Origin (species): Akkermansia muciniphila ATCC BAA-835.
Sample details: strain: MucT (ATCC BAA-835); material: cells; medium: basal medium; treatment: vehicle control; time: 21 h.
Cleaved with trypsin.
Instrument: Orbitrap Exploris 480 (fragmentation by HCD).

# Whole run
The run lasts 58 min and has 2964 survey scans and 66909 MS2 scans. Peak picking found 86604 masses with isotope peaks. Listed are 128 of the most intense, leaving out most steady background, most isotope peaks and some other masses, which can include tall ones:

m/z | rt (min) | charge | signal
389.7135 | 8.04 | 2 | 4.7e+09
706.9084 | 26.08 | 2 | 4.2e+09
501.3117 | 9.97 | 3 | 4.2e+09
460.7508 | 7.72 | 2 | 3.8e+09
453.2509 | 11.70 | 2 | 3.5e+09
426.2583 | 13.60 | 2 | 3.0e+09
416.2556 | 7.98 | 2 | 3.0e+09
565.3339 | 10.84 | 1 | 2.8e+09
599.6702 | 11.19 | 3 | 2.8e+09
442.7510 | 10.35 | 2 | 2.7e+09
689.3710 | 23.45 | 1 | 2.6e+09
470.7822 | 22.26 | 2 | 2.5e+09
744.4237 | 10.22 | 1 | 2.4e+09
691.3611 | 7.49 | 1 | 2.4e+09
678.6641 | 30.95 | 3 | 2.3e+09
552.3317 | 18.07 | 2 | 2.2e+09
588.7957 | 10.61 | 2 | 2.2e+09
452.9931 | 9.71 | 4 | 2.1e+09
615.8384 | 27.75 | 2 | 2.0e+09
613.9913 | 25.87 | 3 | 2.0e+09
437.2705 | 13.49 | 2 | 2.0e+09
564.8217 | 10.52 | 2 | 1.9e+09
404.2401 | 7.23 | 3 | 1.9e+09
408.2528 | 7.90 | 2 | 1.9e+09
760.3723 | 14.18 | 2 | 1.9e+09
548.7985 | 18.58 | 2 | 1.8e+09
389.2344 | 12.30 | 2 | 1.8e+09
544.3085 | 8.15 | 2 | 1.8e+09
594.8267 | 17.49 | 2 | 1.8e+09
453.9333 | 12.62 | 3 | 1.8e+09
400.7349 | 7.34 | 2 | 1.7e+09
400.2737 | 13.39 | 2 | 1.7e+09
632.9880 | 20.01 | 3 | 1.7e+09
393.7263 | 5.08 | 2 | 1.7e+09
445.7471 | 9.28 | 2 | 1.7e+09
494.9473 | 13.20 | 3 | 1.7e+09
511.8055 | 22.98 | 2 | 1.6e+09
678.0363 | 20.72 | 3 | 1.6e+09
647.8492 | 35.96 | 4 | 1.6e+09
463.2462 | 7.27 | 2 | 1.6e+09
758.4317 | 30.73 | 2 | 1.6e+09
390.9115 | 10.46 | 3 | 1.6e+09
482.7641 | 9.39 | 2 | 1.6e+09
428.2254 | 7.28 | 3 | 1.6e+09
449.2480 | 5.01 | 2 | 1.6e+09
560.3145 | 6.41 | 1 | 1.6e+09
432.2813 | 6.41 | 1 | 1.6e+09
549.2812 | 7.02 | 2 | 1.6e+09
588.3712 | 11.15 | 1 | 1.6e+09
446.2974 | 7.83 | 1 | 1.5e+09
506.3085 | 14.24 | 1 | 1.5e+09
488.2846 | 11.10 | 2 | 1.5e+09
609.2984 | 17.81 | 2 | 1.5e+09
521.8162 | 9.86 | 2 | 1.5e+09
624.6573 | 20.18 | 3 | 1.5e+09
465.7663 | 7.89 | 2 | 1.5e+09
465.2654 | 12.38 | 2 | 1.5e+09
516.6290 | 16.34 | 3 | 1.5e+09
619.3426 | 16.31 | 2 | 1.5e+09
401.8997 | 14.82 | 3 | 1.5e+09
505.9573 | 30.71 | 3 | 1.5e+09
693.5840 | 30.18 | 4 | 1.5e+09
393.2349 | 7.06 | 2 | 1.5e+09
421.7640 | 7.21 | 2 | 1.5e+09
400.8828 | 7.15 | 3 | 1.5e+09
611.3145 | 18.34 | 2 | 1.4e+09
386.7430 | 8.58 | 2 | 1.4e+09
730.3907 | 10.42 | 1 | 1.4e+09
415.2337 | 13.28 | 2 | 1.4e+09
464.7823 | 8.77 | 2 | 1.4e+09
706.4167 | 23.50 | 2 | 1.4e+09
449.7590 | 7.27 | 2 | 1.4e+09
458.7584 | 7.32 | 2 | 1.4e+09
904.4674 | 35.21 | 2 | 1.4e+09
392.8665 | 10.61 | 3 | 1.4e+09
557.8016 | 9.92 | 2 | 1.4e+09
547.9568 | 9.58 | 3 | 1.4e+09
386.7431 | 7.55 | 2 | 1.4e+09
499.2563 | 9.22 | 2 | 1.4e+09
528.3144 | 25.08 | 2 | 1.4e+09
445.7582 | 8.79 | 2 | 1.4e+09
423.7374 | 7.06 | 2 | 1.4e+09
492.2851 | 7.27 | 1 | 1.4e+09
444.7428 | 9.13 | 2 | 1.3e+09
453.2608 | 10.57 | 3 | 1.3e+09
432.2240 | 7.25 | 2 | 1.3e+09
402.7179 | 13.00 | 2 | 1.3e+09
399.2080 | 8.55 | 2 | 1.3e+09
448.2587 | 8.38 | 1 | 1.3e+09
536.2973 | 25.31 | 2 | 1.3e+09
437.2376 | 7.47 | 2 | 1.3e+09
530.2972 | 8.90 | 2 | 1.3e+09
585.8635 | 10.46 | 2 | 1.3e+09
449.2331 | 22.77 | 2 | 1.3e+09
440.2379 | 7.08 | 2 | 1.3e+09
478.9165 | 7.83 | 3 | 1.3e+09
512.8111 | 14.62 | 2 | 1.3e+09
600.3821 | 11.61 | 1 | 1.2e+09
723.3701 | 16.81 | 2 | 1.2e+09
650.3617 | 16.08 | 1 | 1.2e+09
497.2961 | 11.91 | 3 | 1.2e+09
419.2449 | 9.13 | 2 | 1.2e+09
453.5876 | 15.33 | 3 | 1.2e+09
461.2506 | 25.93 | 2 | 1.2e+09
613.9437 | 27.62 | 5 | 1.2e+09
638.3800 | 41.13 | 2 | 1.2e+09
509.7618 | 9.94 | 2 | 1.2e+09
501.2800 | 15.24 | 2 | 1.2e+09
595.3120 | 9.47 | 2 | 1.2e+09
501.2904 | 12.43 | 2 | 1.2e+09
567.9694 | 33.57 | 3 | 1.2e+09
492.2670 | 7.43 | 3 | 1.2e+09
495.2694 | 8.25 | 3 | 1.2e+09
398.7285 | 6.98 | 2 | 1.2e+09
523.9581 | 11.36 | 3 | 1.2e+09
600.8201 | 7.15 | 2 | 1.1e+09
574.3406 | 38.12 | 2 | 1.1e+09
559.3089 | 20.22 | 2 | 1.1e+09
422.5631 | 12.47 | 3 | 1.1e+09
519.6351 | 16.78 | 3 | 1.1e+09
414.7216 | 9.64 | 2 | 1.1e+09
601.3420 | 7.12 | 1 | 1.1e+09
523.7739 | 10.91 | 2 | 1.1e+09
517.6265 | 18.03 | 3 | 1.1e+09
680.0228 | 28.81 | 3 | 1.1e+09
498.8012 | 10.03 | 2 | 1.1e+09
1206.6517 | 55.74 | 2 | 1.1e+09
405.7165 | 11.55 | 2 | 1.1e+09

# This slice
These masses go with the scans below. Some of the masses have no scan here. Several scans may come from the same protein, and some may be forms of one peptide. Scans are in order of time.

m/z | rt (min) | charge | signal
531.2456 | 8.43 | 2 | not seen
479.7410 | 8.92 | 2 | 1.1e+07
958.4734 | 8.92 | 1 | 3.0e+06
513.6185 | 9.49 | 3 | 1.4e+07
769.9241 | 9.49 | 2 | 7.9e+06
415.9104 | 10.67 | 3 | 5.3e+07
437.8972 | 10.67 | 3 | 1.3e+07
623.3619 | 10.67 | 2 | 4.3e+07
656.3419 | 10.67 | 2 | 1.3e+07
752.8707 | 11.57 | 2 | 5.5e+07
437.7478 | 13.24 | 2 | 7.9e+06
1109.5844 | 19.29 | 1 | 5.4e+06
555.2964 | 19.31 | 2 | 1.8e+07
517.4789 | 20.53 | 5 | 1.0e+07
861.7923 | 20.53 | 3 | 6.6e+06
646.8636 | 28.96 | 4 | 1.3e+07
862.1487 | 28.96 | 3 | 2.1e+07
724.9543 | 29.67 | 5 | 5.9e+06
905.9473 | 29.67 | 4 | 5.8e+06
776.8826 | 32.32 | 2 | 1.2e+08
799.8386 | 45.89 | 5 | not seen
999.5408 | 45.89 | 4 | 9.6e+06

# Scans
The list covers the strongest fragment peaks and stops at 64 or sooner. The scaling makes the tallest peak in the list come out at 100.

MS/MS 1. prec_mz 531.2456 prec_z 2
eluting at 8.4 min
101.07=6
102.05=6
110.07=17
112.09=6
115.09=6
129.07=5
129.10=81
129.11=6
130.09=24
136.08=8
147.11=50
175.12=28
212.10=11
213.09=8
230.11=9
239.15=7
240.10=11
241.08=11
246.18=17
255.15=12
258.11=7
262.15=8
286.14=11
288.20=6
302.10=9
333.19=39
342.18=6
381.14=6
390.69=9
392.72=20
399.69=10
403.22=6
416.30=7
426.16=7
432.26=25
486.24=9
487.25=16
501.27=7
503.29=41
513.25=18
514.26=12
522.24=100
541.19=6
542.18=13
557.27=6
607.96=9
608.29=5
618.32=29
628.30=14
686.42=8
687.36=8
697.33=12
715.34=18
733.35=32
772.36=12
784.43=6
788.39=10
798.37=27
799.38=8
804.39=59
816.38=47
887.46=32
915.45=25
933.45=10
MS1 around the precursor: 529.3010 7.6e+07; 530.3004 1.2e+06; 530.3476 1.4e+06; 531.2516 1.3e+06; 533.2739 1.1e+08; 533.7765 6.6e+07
Rank 1: QEADDAVASR
Confidence: almost certain
Other possibilities: none in contention
Peak labels:
ion	m/z
a1	101.07
E immonium	102.05
R-NH3 immonium	112.09
R immonium	129.11
y1	175.12
a2	230.11
b2-H2O	240.10
b2-NH3	241.08
b2	258.11
y2	262.15
internal DAV	286.14
internal ADD	302.10
y3	333.19
b4-H2O	426.16
y4	432.26
y5	503.29
precursor-H2O++	522.24
b5-H2O	541.19
b5-NH3	542.18
y6	618.32
y7-H2O	715.34
y7	733.35
y8	804.39

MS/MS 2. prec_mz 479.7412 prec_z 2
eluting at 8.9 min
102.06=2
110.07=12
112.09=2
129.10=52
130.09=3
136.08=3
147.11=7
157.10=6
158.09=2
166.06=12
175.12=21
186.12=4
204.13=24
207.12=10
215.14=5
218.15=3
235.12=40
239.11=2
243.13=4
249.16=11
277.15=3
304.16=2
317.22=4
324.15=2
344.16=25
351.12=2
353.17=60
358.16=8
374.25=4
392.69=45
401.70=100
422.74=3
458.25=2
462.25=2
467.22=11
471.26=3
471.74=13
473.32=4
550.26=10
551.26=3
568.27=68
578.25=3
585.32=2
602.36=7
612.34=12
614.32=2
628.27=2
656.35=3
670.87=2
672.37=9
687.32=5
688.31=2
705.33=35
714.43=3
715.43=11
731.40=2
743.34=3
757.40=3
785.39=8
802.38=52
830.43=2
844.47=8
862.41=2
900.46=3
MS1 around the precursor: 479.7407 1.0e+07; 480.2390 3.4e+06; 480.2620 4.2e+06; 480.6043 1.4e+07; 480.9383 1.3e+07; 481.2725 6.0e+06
Rank 1: GVPHTYER
Confidence: almost certain
Other possibilities: none in contention
Peak labels:
ion	m/z
E immonium	102.06
H immonium	110.07
R-NH3 immonium	112.09
a2	129.10
Y immonium	136.08
b2	157.10
y1-NH3	158.09
y1	175.12
internal PH-CO	207.12
internal PH	235.12
internal HT	239.11
y2	304.16
y5-H2O++	344.16
y5++	353.17
y6++	401.70
y3	467.22
y4-H2O	550.26
y4	568.27
internal PHTYE	628.27
y5-H2O	687.32
y5-NH3	688.31
y5	705.33
y6	802.38
Another precursor seems to contribute: VIRENPEEVKAR (3+, m/z 480.60): y3 374.25, y4 473.32, y5 602.36, b5 612.34

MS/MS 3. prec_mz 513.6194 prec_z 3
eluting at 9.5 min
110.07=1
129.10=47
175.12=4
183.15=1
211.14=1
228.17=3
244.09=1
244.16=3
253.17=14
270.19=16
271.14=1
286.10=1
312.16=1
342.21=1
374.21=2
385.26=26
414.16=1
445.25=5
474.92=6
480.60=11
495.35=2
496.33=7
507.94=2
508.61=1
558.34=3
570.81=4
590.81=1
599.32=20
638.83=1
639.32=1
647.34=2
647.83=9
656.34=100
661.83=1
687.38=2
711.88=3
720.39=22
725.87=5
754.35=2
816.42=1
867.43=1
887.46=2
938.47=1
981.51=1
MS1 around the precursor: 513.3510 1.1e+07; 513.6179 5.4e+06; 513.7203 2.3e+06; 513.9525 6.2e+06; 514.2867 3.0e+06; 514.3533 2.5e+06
Rank 1: VKNGPRAEEIAQAR
Confidence: almost certain
Other possibilities: none in contention
Peak labels:
ion	m/z
y1	175.12
b2-NH3	211.14
b2	228.17
internal AQA	271.14
b3	342.21
y3	374.21
y4	445.25
y13+++	480.60
precursor-NH3+++	507.94
y5	558.34
y10++	570.81
y11-NH3++	590.81
y11++	599.32
y12-NH3++	647.83
y12++	656.34
y6	687.38
y13-NH3++	711.88
y13++	720.39
y7	816.42
y8	887.46
b9	981.51

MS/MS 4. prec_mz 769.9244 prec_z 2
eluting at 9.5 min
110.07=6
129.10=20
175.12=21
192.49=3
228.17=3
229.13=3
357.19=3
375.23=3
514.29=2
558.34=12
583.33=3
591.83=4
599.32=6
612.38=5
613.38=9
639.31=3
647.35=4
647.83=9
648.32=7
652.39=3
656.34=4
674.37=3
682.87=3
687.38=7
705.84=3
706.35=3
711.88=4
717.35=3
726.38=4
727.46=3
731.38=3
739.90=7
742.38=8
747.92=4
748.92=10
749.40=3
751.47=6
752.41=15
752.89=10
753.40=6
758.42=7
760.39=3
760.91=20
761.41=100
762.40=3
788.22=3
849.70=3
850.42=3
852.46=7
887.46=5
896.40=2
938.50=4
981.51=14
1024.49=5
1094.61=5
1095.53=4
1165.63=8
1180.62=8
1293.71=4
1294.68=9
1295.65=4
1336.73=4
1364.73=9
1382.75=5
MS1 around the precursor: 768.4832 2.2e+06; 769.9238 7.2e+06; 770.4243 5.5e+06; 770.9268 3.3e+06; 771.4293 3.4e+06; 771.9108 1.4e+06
Same neutral mass as scan 3, in a different charge state and at about the same time. The peaks in common include that scan's b2, b9, y1, y5, y6, y8, y11++ and y12++.
Rank 1: VKNGPRAEEIAQAR
Confidence: almost certain
Other possibilities: none in contention
Peak labels:
ion	m/z
y1	175.12
b2	228.17
y2-NH3	229.13
y3-NH3	357.19
y5	558.34
b11++	583.33
y11++	599.32
b12++	647.35
y12-NH3++	647.83
b6	652.39
y12++	656.34
b13-NH3++	674.37
b13++	682.87
y6	687.38
y13-NH3++	711.88
precursor-H2O++	760.91
precursor-NH3++	761.41
b8	852.46
y8	887.46
b9	981.51
b10	1094.61
b11	1165.63
y11-NH3	1180.62
b12	1293.71
a13	1336.73
b13	1364.73

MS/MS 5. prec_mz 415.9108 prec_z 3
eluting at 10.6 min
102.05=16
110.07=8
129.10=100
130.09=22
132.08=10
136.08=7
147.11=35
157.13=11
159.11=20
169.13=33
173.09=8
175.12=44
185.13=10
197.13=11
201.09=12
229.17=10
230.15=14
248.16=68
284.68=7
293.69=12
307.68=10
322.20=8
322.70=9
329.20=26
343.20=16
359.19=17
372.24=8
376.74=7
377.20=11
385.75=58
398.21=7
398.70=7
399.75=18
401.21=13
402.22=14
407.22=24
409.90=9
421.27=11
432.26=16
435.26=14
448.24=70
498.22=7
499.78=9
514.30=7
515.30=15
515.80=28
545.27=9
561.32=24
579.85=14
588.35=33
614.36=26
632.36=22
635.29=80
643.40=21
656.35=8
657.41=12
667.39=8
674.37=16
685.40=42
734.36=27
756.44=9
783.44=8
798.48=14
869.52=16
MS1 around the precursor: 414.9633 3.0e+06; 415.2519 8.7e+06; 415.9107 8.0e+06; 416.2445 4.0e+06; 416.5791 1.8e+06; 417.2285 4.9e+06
Rank 1: SKRLEALAETK
Confidence: almost certain
Other possibilities: none in contention
Peak labels:
ion	m/z
E immonium	102.05
y1-H2O	129.10
y1-NH3	130.09
y1	147.11
y2-H2O	230.15
y2	248.16
b5++	307.68
b6++	343.20
y3-H2O	359.19
b3	372.24
y3	377.20
b7++	399.75
precursor-H2O+++	409.90
b8++	435.26
y4	448.24
b9++	499.78
y9++	515.80
y5	561.32
y10++	579.85
b5	614.36
y6	632.36
b6-H2O	667.39
b6	685.40
b7	798.48
b8	869.52

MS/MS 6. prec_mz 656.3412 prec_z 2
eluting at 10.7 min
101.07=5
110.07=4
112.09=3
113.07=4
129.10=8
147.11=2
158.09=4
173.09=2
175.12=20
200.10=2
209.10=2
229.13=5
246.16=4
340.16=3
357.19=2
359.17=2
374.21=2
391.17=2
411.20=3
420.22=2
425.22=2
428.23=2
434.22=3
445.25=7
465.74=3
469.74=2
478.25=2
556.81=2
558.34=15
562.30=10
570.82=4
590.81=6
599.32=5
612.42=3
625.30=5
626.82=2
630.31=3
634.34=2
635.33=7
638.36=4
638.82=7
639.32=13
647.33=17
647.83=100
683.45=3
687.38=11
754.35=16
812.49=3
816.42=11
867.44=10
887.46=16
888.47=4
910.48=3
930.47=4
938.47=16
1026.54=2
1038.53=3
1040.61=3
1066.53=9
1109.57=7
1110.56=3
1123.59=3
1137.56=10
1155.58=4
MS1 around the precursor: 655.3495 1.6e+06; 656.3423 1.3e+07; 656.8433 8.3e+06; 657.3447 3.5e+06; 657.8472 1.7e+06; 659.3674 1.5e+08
Relative to scan 4, the neutral mass is about 227.17 Da lighter. Shared peaks include that scan's y1, y5, y6, y8 and y11++. Shifted by that mass: scan 4's b6 to 425.22 (b4 here), b8 to 625.30 (b6 here), b9 to 754.35 (b7 here), b10 to 867.44 (b8 here), b11 to 938.47 (b9 here).
Rank 1: NGPRAEEIAQAR
Confidence: almost certain
Other possibilities: none in contention
Peak labels:
ion	m/z
Q immonium	101.07
R-NH3 immonium	112.09
y1-NH3	158.09
y1	175.12
internal AQ	200.10
y2-NH3	229.13
y2	246.16
y3-NH3	357.19
y3	374.21
b4	425.22
y4-NH3	428.23
b8++	434.22
y4	445.25
b9++	469.74
b5-H2O	478.25
y5	558.34
y10-NH3++	562.30
y10++	570.82
y11-NH3++	590.81
y11++	599.32
b6	625.30
precursor-H2O++	647.33
precursor-NH3++	647.83
y6	687.38
b7	754.35
y7	816.42
b8	867.44
y8	887.46
a9	910.48
b9	938.47
y9-NH3	1026.54
a10	1038.53
b10	1066.53
a11	1109.57
y10-NH3	1123.59
b11	1137.56

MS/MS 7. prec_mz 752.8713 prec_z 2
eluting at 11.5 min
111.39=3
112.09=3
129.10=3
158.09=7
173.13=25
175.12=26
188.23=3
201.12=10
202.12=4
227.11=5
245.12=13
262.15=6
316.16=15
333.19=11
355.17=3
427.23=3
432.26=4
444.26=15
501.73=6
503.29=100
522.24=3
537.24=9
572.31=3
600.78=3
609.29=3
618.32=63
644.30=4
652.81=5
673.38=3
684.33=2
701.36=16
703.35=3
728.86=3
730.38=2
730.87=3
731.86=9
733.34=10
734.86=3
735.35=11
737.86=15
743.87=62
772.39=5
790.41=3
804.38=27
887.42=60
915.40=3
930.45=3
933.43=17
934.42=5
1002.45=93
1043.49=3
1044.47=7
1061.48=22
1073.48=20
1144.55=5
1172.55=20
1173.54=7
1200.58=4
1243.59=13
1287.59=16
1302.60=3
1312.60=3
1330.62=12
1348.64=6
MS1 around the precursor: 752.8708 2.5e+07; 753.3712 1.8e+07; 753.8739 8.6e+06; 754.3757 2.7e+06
Against scan 1, the neutral mass is about 443.25 Da heavier. The peaks in common include that scan's y1, y2, y3, y4, y5, y6, y7 and y8. Moved by the same mass: that scan's b2 to 701.36 (b6 here).
Rank 1: SISRQEADDAVASR
Confidence: almost certain
Other possibilities: none in contention
Peak labels:
ion	m/z
R-NH3 immonium	112.09
y1-NH3	158.09
a2	173.13
y1	175.12
b2	201.12
y2-NH3	245.12
y2	262.15
y3-NH3	316.16
y3	333.19
b4-NH3	427.23
y4	432.26
b4	444.26
b9++	501.73
y5	503.29
y10-H2O++	522.24
b10++	537.24
b5	572.31
y11-NH3++	600.78
y11++	609.29
y6	618.32
y12-NH3++	644.30
y12++	652.81
b6-NH3	684.33
b6	701.36
y7	733.34
precursor-H2O++	743.87
b7	772.39
y8	804.38
b8	887.42
y9	933.43
b9	1002.45
y10	1061.48
b10	1073.48
b11	1172.55
b12	1243.59
y12-NH3	1287.59
b13	1330.62

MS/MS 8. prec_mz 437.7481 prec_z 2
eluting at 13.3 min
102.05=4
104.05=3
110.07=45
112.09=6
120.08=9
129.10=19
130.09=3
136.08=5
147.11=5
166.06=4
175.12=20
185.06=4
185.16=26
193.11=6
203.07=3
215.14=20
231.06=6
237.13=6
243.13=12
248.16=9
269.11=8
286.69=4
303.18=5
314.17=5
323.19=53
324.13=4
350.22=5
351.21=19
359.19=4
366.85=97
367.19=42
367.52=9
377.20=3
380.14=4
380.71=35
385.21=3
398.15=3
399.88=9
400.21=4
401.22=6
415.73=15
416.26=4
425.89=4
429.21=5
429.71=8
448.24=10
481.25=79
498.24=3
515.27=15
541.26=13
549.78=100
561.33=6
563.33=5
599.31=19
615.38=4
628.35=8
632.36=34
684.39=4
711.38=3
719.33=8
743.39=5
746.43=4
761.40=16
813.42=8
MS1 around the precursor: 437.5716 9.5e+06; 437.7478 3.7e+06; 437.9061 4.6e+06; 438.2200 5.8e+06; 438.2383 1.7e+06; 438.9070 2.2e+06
Relative to scan 5, the neutral mass is about 371.23 Da lighter. The peaks in common include that scan's y1, y2, y3, y4, y5 and y6. Moved by the same mass: that scan's b5 to 243.13 (b2 here), b6 to 314.17 (b3 here).
Rank 1: LEALAETK
Confidence: highly likely
Other possibilities: none in contention
Peak labels:
ion	m/z
E immonium	102.05
y1-H2O	129.10
y1-NH3	130.09
y1	147.11
a2	215.14
b2	243.13
y2	248.16
b3	314.17
y3-H2O	359.19
y3	377.20
y4	448.24
y5	561.33
y6	632.36
y7-H2O	743.39
y7	761.40

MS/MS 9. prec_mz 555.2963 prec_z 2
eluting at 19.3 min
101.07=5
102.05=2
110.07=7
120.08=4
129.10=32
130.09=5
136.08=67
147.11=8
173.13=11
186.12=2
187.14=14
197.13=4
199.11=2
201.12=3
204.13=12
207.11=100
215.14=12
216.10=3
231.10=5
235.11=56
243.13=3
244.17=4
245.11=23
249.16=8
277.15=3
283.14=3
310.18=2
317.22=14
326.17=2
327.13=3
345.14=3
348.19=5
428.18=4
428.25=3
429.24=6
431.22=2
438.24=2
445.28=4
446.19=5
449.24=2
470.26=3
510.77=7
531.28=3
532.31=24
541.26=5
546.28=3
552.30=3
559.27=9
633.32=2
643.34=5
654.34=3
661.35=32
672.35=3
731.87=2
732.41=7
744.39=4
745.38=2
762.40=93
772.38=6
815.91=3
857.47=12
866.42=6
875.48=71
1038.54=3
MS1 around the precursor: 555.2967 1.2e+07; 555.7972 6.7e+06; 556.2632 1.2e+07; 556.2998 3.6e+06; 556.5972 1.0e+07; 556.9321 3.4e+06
Rank 1: AYLTESQLGK
Confidence: almost certain
Other possibilities: none in contention
Peak labels:
ion	m/z
Q immonium	101.07
E immonium	102.05
y1-H2O	129.10
y1-NH3	130.09
Y immonium	136.08
y1	147.11
y2-H2O	186.12
internal LT-CO	187.14
internal LT-H2O	197.13
y2	204.13
a2	207.11
internal LT	215.14
internal SQ	216.10
internal TE	231.10
b2	235.11
internal YL-CO	249.16
internal YL	277.15
y3	317.22
internal ESQ-H2O	327.13
internal ESQ	345.14
b3	348.19
y4-NH3	428.25
y8-H2O++	429.24
y8++	438.24
y4	445.28
internal TESQ	446.19
b4	449.24
y9-H2O++	510.77
y5	532.31
y6-H2O	643.34
y6	661.35
y7-H2O	744.39
y7	762.40
y8-H2O	857.47
y8	875.48
y9	1038.54

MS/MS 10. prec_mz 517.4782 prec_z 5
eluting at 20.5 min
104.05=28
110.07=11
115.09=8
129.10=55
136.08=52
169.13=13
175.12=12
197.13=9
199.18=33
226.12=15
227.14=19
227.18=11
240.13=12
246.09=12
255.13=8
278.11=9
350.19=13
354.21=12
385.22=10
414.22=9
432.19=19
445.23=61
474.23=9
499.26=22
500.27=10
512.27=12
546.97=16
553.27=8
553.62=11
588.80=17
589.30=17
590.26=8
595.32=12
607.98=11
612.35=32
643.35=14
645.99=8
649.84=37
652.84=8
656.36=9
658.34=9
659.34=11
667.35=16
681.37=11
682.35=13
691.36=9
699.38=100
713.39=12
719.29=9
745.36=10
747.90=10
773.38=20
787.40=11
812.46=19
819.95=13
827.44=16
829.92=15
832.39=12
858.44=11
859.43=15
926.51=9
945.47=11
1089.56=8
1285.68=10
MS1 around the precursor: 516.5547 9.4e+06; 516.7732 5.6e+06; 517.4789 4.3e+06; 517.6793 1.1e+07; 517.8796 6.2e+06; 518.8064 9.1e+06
Rank 1: ILEKGDMASPQKPVYNISLNHTK
Confidence: more likely than not
Other possibilities: ILEKGDMASPQKPVYNLSLNHTK (less likely)
Leucine and isoleucine cannot be told apart here.
Peak labels (best match):
ion	m/z
M immonium	104.05
H immonium	110.07
y1-H2O	129.10
Y immonium	136.08
internal PV-CO	169.13
internal PV	197.13
a2	199.18
internal PQ	226.12
b2	227.18
internal YN	278.11
y6++	350.19
internal PQK	354.21
y3	385.22
internal KGDM	432.19
internal PVYN	474.23
y4	499.26
y14+++	546.97
y5-NH3	595.32
y5	612.35
y11++	643.35
b12++	649.84
b6	656.36
y6-H2O	681.37
y6-NH3	682.35
y6	699.38
internal PQKPVY	713.39
b14++	747.90
b7	787.40
y7	812.46
y14++	819.95
b8	858.44
y8	926.51
b9	945.47
y9	1089.56
y11	1285.68

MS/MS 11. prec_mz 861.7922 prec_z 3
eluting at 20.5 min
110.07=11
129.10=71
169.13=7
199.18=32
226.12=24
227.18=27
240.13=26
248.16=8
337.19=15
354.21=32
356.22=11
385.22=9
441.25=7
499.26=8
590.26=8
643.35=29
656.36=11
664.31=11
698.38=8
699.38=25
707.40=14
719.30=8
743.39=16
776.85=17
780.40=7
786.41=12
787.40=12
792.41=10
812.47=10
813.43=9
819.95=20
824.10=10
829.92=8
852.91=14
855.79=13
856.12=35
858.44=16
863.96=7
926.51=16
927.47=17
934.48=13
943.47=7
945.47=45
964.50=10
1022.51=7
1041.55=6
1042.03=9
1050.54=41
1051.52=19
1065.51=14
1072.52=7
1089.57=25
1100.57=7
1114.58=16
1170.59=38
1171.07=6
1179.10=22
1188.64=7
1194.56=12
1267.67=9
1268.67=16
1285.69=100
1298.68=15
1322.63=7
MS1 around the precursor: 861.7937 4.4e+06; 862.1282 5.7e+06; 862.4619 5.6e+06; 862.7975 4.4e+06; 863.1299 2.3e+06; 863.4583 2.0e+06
Rank 1: ILEKGDMASPQKPVYNISLNHTK
Confidence: more likely than not
Other possibilities: ILEKGDMASPQKPVYNLSLNHTK (less likely)
Leucine and isoleucine cannot be told apart here.
Peak labels (best match):
ion	m/z
H immonium	110.07
y1-H2O	129.10
a2	199.18
internal PQ	226.12
b2	227.18
y2	248.16
internal PQK	354.21
b3	356.22
y3	385.22
internal SPQK	441.25
y4	499.26
y11++	643.35
b6	656.36
y6	699.38
y12++	707.40
y20+++	743.39
y21+++	786.41
b7	787.40
y7	812.47
y14++	819.95
y22+++	824.10
precursor-H2O+++	855.79
precursor-NH3+++	856.12
b8	858.44
y8	926.51
b17-NH3++	934.48
b9	945.47
y17++	964.50
y19-NH3++	1042.03
y19++	1050.54
y9	1089.57
y20++	1114.58
b11	1170.59
y21++	1179.10
y10	1188.64
y11-H2O	1267.67
y11-NH3	1268.67
y11	1285.69
b12	1298.68

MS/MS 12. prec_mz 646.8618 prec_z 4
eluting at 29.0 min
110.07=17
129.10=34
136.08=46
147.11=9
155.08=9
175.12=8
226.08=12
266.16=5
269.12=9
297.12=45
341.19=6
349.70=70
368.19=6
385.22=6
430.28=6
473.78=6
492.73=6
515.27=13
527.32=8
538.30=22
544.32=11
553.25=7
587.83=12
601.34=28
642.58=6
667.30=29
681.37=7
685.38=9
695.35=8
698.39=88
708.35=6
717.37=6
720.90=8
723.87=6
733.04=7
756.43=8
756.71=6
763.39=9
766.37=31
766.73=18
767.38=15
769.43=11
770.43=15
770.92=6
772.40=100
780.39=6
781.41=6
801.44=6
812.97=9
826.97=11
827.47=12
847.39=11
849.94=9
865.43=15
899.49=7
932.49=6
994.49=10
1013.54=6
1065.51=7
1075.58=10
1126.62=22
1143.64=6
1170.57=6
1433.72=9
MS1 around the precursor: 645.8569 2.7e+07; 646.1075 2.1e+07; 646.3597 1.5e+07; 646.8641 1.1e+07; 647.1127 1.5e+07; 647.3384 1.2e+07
Rank 1: ASLTIREQNLKDAVLYAPGNGVVR
Confidence: almost certain
Other possibilities: none in contention
Peak labels:
ion	m/z
Y immonium	136.08
y1	175.12
internal PGN	269.12
y7-NH3++	341.19
y7++	349.70
y8++	385.22
y4	430.28
y5	544.32
y6	601.34
y7-NH3	681.37
b12++	685.38
y7	698.39
b13++	720.90
y8	769.43
b14++	770.43
b15++	826.97
b15++ isotope	827.47
b8	899.49
y9	932.49
b9	1013.54
b10	1126.62
Another precursor seems to contribute: IQHKPGTLAEVVNCFQR (3+, m/z 647.35): y4 553.25, y5 667.30, y6 766.37, y7 865.43, b10 1075.58, y13 1433.72

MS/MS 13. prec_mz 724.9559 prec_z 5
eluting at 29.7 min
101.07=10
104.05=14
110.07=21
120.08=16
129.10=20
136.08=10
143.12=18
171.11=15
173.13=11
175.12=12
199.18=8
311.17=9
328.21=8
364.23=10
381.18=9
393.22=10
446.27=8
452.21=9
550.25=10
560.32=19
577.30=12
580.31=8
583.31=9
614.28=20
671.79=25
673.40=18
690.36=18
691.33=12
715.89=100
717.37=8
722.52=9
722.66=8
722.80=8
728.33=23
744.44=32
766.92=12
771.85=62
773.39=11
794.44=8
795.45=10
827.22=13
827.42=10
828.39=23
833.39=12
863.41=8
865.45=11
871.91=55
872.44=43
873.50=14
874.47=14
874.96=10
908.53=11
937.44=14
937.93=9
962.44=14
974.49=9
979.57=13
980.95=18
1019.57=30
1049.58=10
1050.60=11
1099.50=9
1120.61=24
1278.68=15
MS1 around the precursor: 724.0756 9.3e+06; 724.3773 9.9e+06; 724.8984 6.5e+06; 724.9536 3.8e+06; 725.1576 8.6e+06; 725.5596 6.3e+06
Rank 1: LLHTDFHALKEAGVQSMSLSLDGAHESTHDAFR
Confidence: almost certain
Other possibilities: none in contention
Peak labels:
ion	m/z
Q immonium	101.07
M immonium	104.05
H immonium	110.07
F immonium	120.08
y1	175.12
a2	199.18
b3	364.23
y3	393.22
y9++	550.25
b5	580.31
b16+++	583.31
y11++	614.28
y12++	671.79
b13++	717.37
y13++	728.33
b14++	766.92
y14++	771.85
y15++	828.39
y7	833.39
b16-H2O++	865.45
y16++	871.91
b16++	874.47
y17++	937.44
y8	962.44
b18-H2O++	974.49
y18++	980.95
y9	1099.50
Another precursor seems to contribute: AVSATFQALNGTLR (2+, m/z 724.89): b2 171.11, y4 446.27, y5 560.32, y6 673.40, y7 744.44, y9 1019.57, y10 1120.61, y12 1278.68

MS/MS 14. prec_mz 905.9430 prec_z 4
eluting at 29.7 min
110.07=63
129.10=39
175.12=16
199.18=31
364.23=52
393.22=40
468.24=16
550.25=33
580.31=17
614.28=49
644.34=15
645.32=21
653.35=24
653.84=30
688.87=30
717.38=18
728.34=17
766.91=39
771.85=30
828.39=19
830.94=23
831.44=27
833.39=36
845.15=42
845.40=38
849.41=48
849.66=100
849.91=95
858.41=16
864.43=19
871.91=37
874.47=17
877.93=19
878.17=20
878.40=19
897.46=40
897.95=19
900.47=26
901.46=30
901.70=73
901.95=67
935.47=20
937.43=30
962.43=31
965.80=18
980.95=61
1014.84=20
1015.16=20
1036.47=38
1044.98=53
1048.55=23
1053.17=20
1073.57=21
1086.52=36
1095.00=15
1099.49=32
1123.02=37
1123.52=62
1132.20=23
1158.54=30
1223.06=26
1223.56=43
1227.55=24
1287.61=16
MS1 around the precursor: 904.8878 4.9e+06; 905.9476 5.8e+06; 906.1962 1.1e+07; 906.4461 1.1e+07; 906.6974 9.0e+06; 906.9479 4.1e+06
The same neutral mass as scan 13, at another charge and at about the same time. The peaks in common include scan 13's y9++, y11++, y13++, y14++, y15++, y16++, y17++ and y18++.
Rank 1: LLHTDFHALKEAGVQSMSLSLDGAHESTHDAFR
Confidence: almost certain
Other possibilities: none in contention
Peak labels:
ion	m/z
H immonium	110.07
y1	175.12
a2	199.18
b3	364.23
y3	393.22
b8++	468.24
y9++	550.25
b5	580.31
y11++	614.28
b11-H2O++	644.34
y5	645.32
b11++	653.35
b12++	688.87
b13++	717.38
y13++	728.34
b14++	766.91
y14++	771.85
y15++	828.39
b15++	830.94
b15++ isotope	831.44
y7	833.39
y31++++	849.41
y31++++ isotope	849.66
y31++++ 2nd isotope	849.91
y24+++	858.41
b7	864.43
y16++	871.91
b16++	874.47
precursor-NH3++++	901.70
precursor-NH3++++ isotope	901.95
b8	935.47
y17++	937.43
y8	962.43
y18++	980.95
y19-NH3++	1036.47
y19++	1044.98
b9	1048.55
y30+++	1086.52
y9	1099.49
y21++	1123.02
y21++ isotope	1123.52
y31+++	1132.20
y22++	1158.54
y23++	1223.06
y23++ isotope	1223.56
y11	1227.55

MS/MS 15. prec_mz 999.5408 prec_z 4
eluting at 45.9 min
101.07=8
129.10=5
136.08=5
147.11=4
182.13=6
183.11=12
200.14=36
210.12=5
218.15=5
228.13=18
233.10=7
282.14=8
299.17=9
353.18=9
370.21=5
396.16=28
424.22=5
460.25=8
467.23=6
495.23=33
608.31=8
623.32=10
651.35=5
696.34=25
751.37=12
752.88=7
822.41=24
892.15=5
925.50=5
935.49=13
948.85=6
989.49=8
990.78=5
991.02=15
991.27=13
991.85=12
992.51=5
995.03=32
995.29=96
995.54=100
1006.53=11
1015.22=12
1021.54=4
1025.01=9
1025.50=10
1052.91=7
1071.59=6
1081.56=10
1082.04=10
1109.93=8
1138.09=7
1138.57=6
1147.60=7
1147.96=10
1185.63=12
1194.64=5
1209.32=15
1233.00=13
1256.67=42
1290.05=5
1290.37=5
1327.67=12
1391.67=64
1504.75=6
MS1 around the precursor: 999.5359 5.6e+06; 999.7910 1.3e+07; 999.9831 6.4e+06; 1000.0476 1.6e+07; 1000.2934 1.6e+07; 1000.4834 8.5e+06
Rank 1: QVAAANLDVARKQLELLLAGSREEDVAQALAQYNQAK
Confidence: almost certain
Other possibilities: none in contention
Peak labels:
ion	m/z
a1	101.07
y1-H2O	129.10
Y immonium	136.08
y1	147.11
a2	200.14
b2-H2O	210.12
y2	218.15
b2	228.13
b3-NH3	282.14
b3	299.17
b4-NH3	353.18
b4	370.21
b5-NH3	424.22
y4	460.25
y5	623.32
b7-NH3	651.35
y6	751.37
y7	822.41
y8	935.49
y18++	989.49
precursor-H2O++++	995.03
precursor-NH3++++	995.29
precursor-NH3++++ isotope	995.54
y9	1006.53
y19++	1025.01
y29+++	1071.59
y20++	1081.56
y30+++	1109.93
y21++	1138.09
y32+++	1185.63
y22++	1194.64
y33+++	1209.32
y34+++	1233.00
y35+++	1256.67
Another precursor seems to contribute: TMYVIPFCM[+15.9949]GPLDSPLAK (2+, m/z 999.98): b2 233.10, b3 396.16, b4 495.23, b5 608.31, y13 1391.67, y14 1504.75

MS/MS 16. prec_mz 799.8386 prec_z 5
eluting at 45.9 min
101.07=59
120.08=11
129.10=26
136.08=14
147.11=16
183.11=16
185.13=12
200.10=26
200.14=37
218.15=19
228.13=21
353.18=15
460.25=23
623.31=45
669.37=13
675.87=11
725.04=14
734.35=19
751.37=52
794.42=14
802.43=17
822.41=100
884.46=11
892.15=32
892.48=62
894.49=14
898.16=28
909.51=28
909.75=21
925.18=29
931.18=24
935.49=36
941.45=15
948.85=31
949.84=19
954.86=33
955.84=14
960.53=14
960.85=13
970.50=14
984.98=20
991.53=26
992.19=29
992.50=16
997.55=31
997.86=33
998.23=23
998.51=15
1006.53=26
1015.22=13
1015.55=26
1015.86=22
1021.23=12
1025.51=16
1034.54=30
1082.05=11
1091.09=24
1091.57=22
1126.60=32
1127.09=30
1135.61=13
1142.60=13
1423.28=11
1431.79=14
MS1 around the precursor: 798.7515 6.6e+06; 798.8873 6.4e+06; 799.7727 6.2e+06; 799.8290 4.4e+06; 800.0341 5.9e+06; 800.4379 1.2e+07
Same neutral mass as scan 15, in a different charge state and at about the same time. The peaks in common include scan 15's y1, y2, y4, y5, y6, y7, y8 and y9.
Rank 1: QVAAANLDVARKQLELLLAGSREEDVAQALAQYNQAK
Confidence: highly likely
Other possibilities: none in contention
Peak labels:
ion	m/z
a1	101.07
y1-H2O	129.10
Y immonium	136.08
y1	147.11
a2	200.14
y2	218.15
b2	228.13
b4-NH3	353.18
y4	460.25
y5	623.31
y6-NH3	734.35
y6	751.37
y7	822.41
y8	935.49
y9	1006.53

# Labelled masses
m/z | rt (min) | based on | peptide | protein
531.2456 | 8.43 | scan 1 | QEADDAVASR | Secretion protein HlyD family protein (B2UKT3)
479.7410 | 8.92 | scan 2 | GVPHTYER | Radical SAM domain protein (B2UQ91)
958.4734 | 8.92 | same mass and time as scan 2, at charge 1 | GVPHTYER | Radical SAM domain protein (B2UQ91)
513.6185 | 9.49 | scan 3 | VKNGPRAEEIAQAR | Secretion protein HlyD family protein (B2UKT3)
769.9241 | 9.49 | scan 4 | VKNGPRAEEIAQAR | Secretion protein HlyD family protein (B2UKT3)
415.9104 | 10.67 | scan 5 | SKRLEALAETK | Secretion protein HlyD family protein (B2UKT3)
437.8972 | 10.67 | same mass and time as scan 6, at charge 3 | NGPRAEEIAQAR | Secretion protein HlyD family protein (B2UKT3)
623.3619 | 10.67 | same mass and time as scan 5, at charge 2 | SKRLEALAETK | Secretion protein HlyD family protein (B2UKT3)
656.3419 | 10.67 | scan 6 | NGPRAEEIAQAR | Secretion protein HlyD family protein (B2UKT3)
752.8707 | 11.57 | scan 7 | SISRQEADDAVASR | Secretion protein HlyD family protein (B2UKT3)
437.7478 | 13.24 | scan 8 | LEALAETK | Secretion protein HlyD family protein (B2UKT3)
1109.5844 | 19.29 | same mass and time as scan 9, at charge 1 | AYLTESQLGK | Secretion protein HlyD family protein (B2UKT3)
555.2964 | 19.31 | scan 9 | AYLTESQLGK | Secretion protein HlyD family protein (B2UKT3)
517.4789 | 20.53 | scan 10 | ILEKGDMASPQKPVYNISLNHTK (I or L uncertain) | Secretion protein HlyD family protein (B2UKT3)
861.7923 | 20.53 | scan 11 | ILEKGDMASPQKPVYNISLNHTK (I or L uncertain) | Secretion protein HlyD family protein (B2UKT3)
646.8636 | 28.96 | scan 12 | ASLTIREQNLKDAVLYAPGNGVVR | Secretion protein HlyD family protein (B2UKT3)
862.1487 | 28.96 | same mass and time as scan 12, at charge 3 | ASLTIREQNLKDAVLYAPGNGVVR | Secretion protein HlyD family protein (B2UKT3)
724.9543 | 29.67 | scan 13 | LLHTDFHALKEAGVQSMSLSLDGAHESTHDAFR | Radical SAM domain protein (B2UQ91)
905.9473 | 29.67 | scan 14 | LLHTDFHALKEAGVQSMSLSLDGAHESTHDAFR | Radical SAM domain protein (B2UQ91)
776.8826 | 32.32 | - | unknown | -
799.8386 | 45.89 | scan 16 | QVAAANLDVARKQLELLLAGSREEDVAQALAQYNQAK | Secretion protein HlyD family protein (B2UKT3)
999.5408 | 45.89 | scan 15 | QVAAANLDVARKQLELLLAGSREEDVAQALAQYNQAK | Secretion protein HlyD family protein (B2UKT3)

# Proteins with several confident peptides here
- Scans 1, 3, 4, 5, 6, 7, 8, 9, 10, 11, 12, 15 and 16: 10 peptides of Secretion protein HlyD family protein (Amuc_1382, B2UKT3). These scans cover residues 100-113, 130-215, 218-240 and 244-253 of its 340 residues.
- Scans 2, 13 and 14: 2 peptides of Radical SAM domain protein (Amuc_0792, B2UQ91). These scans cover residues 102-142 of its 353 residues.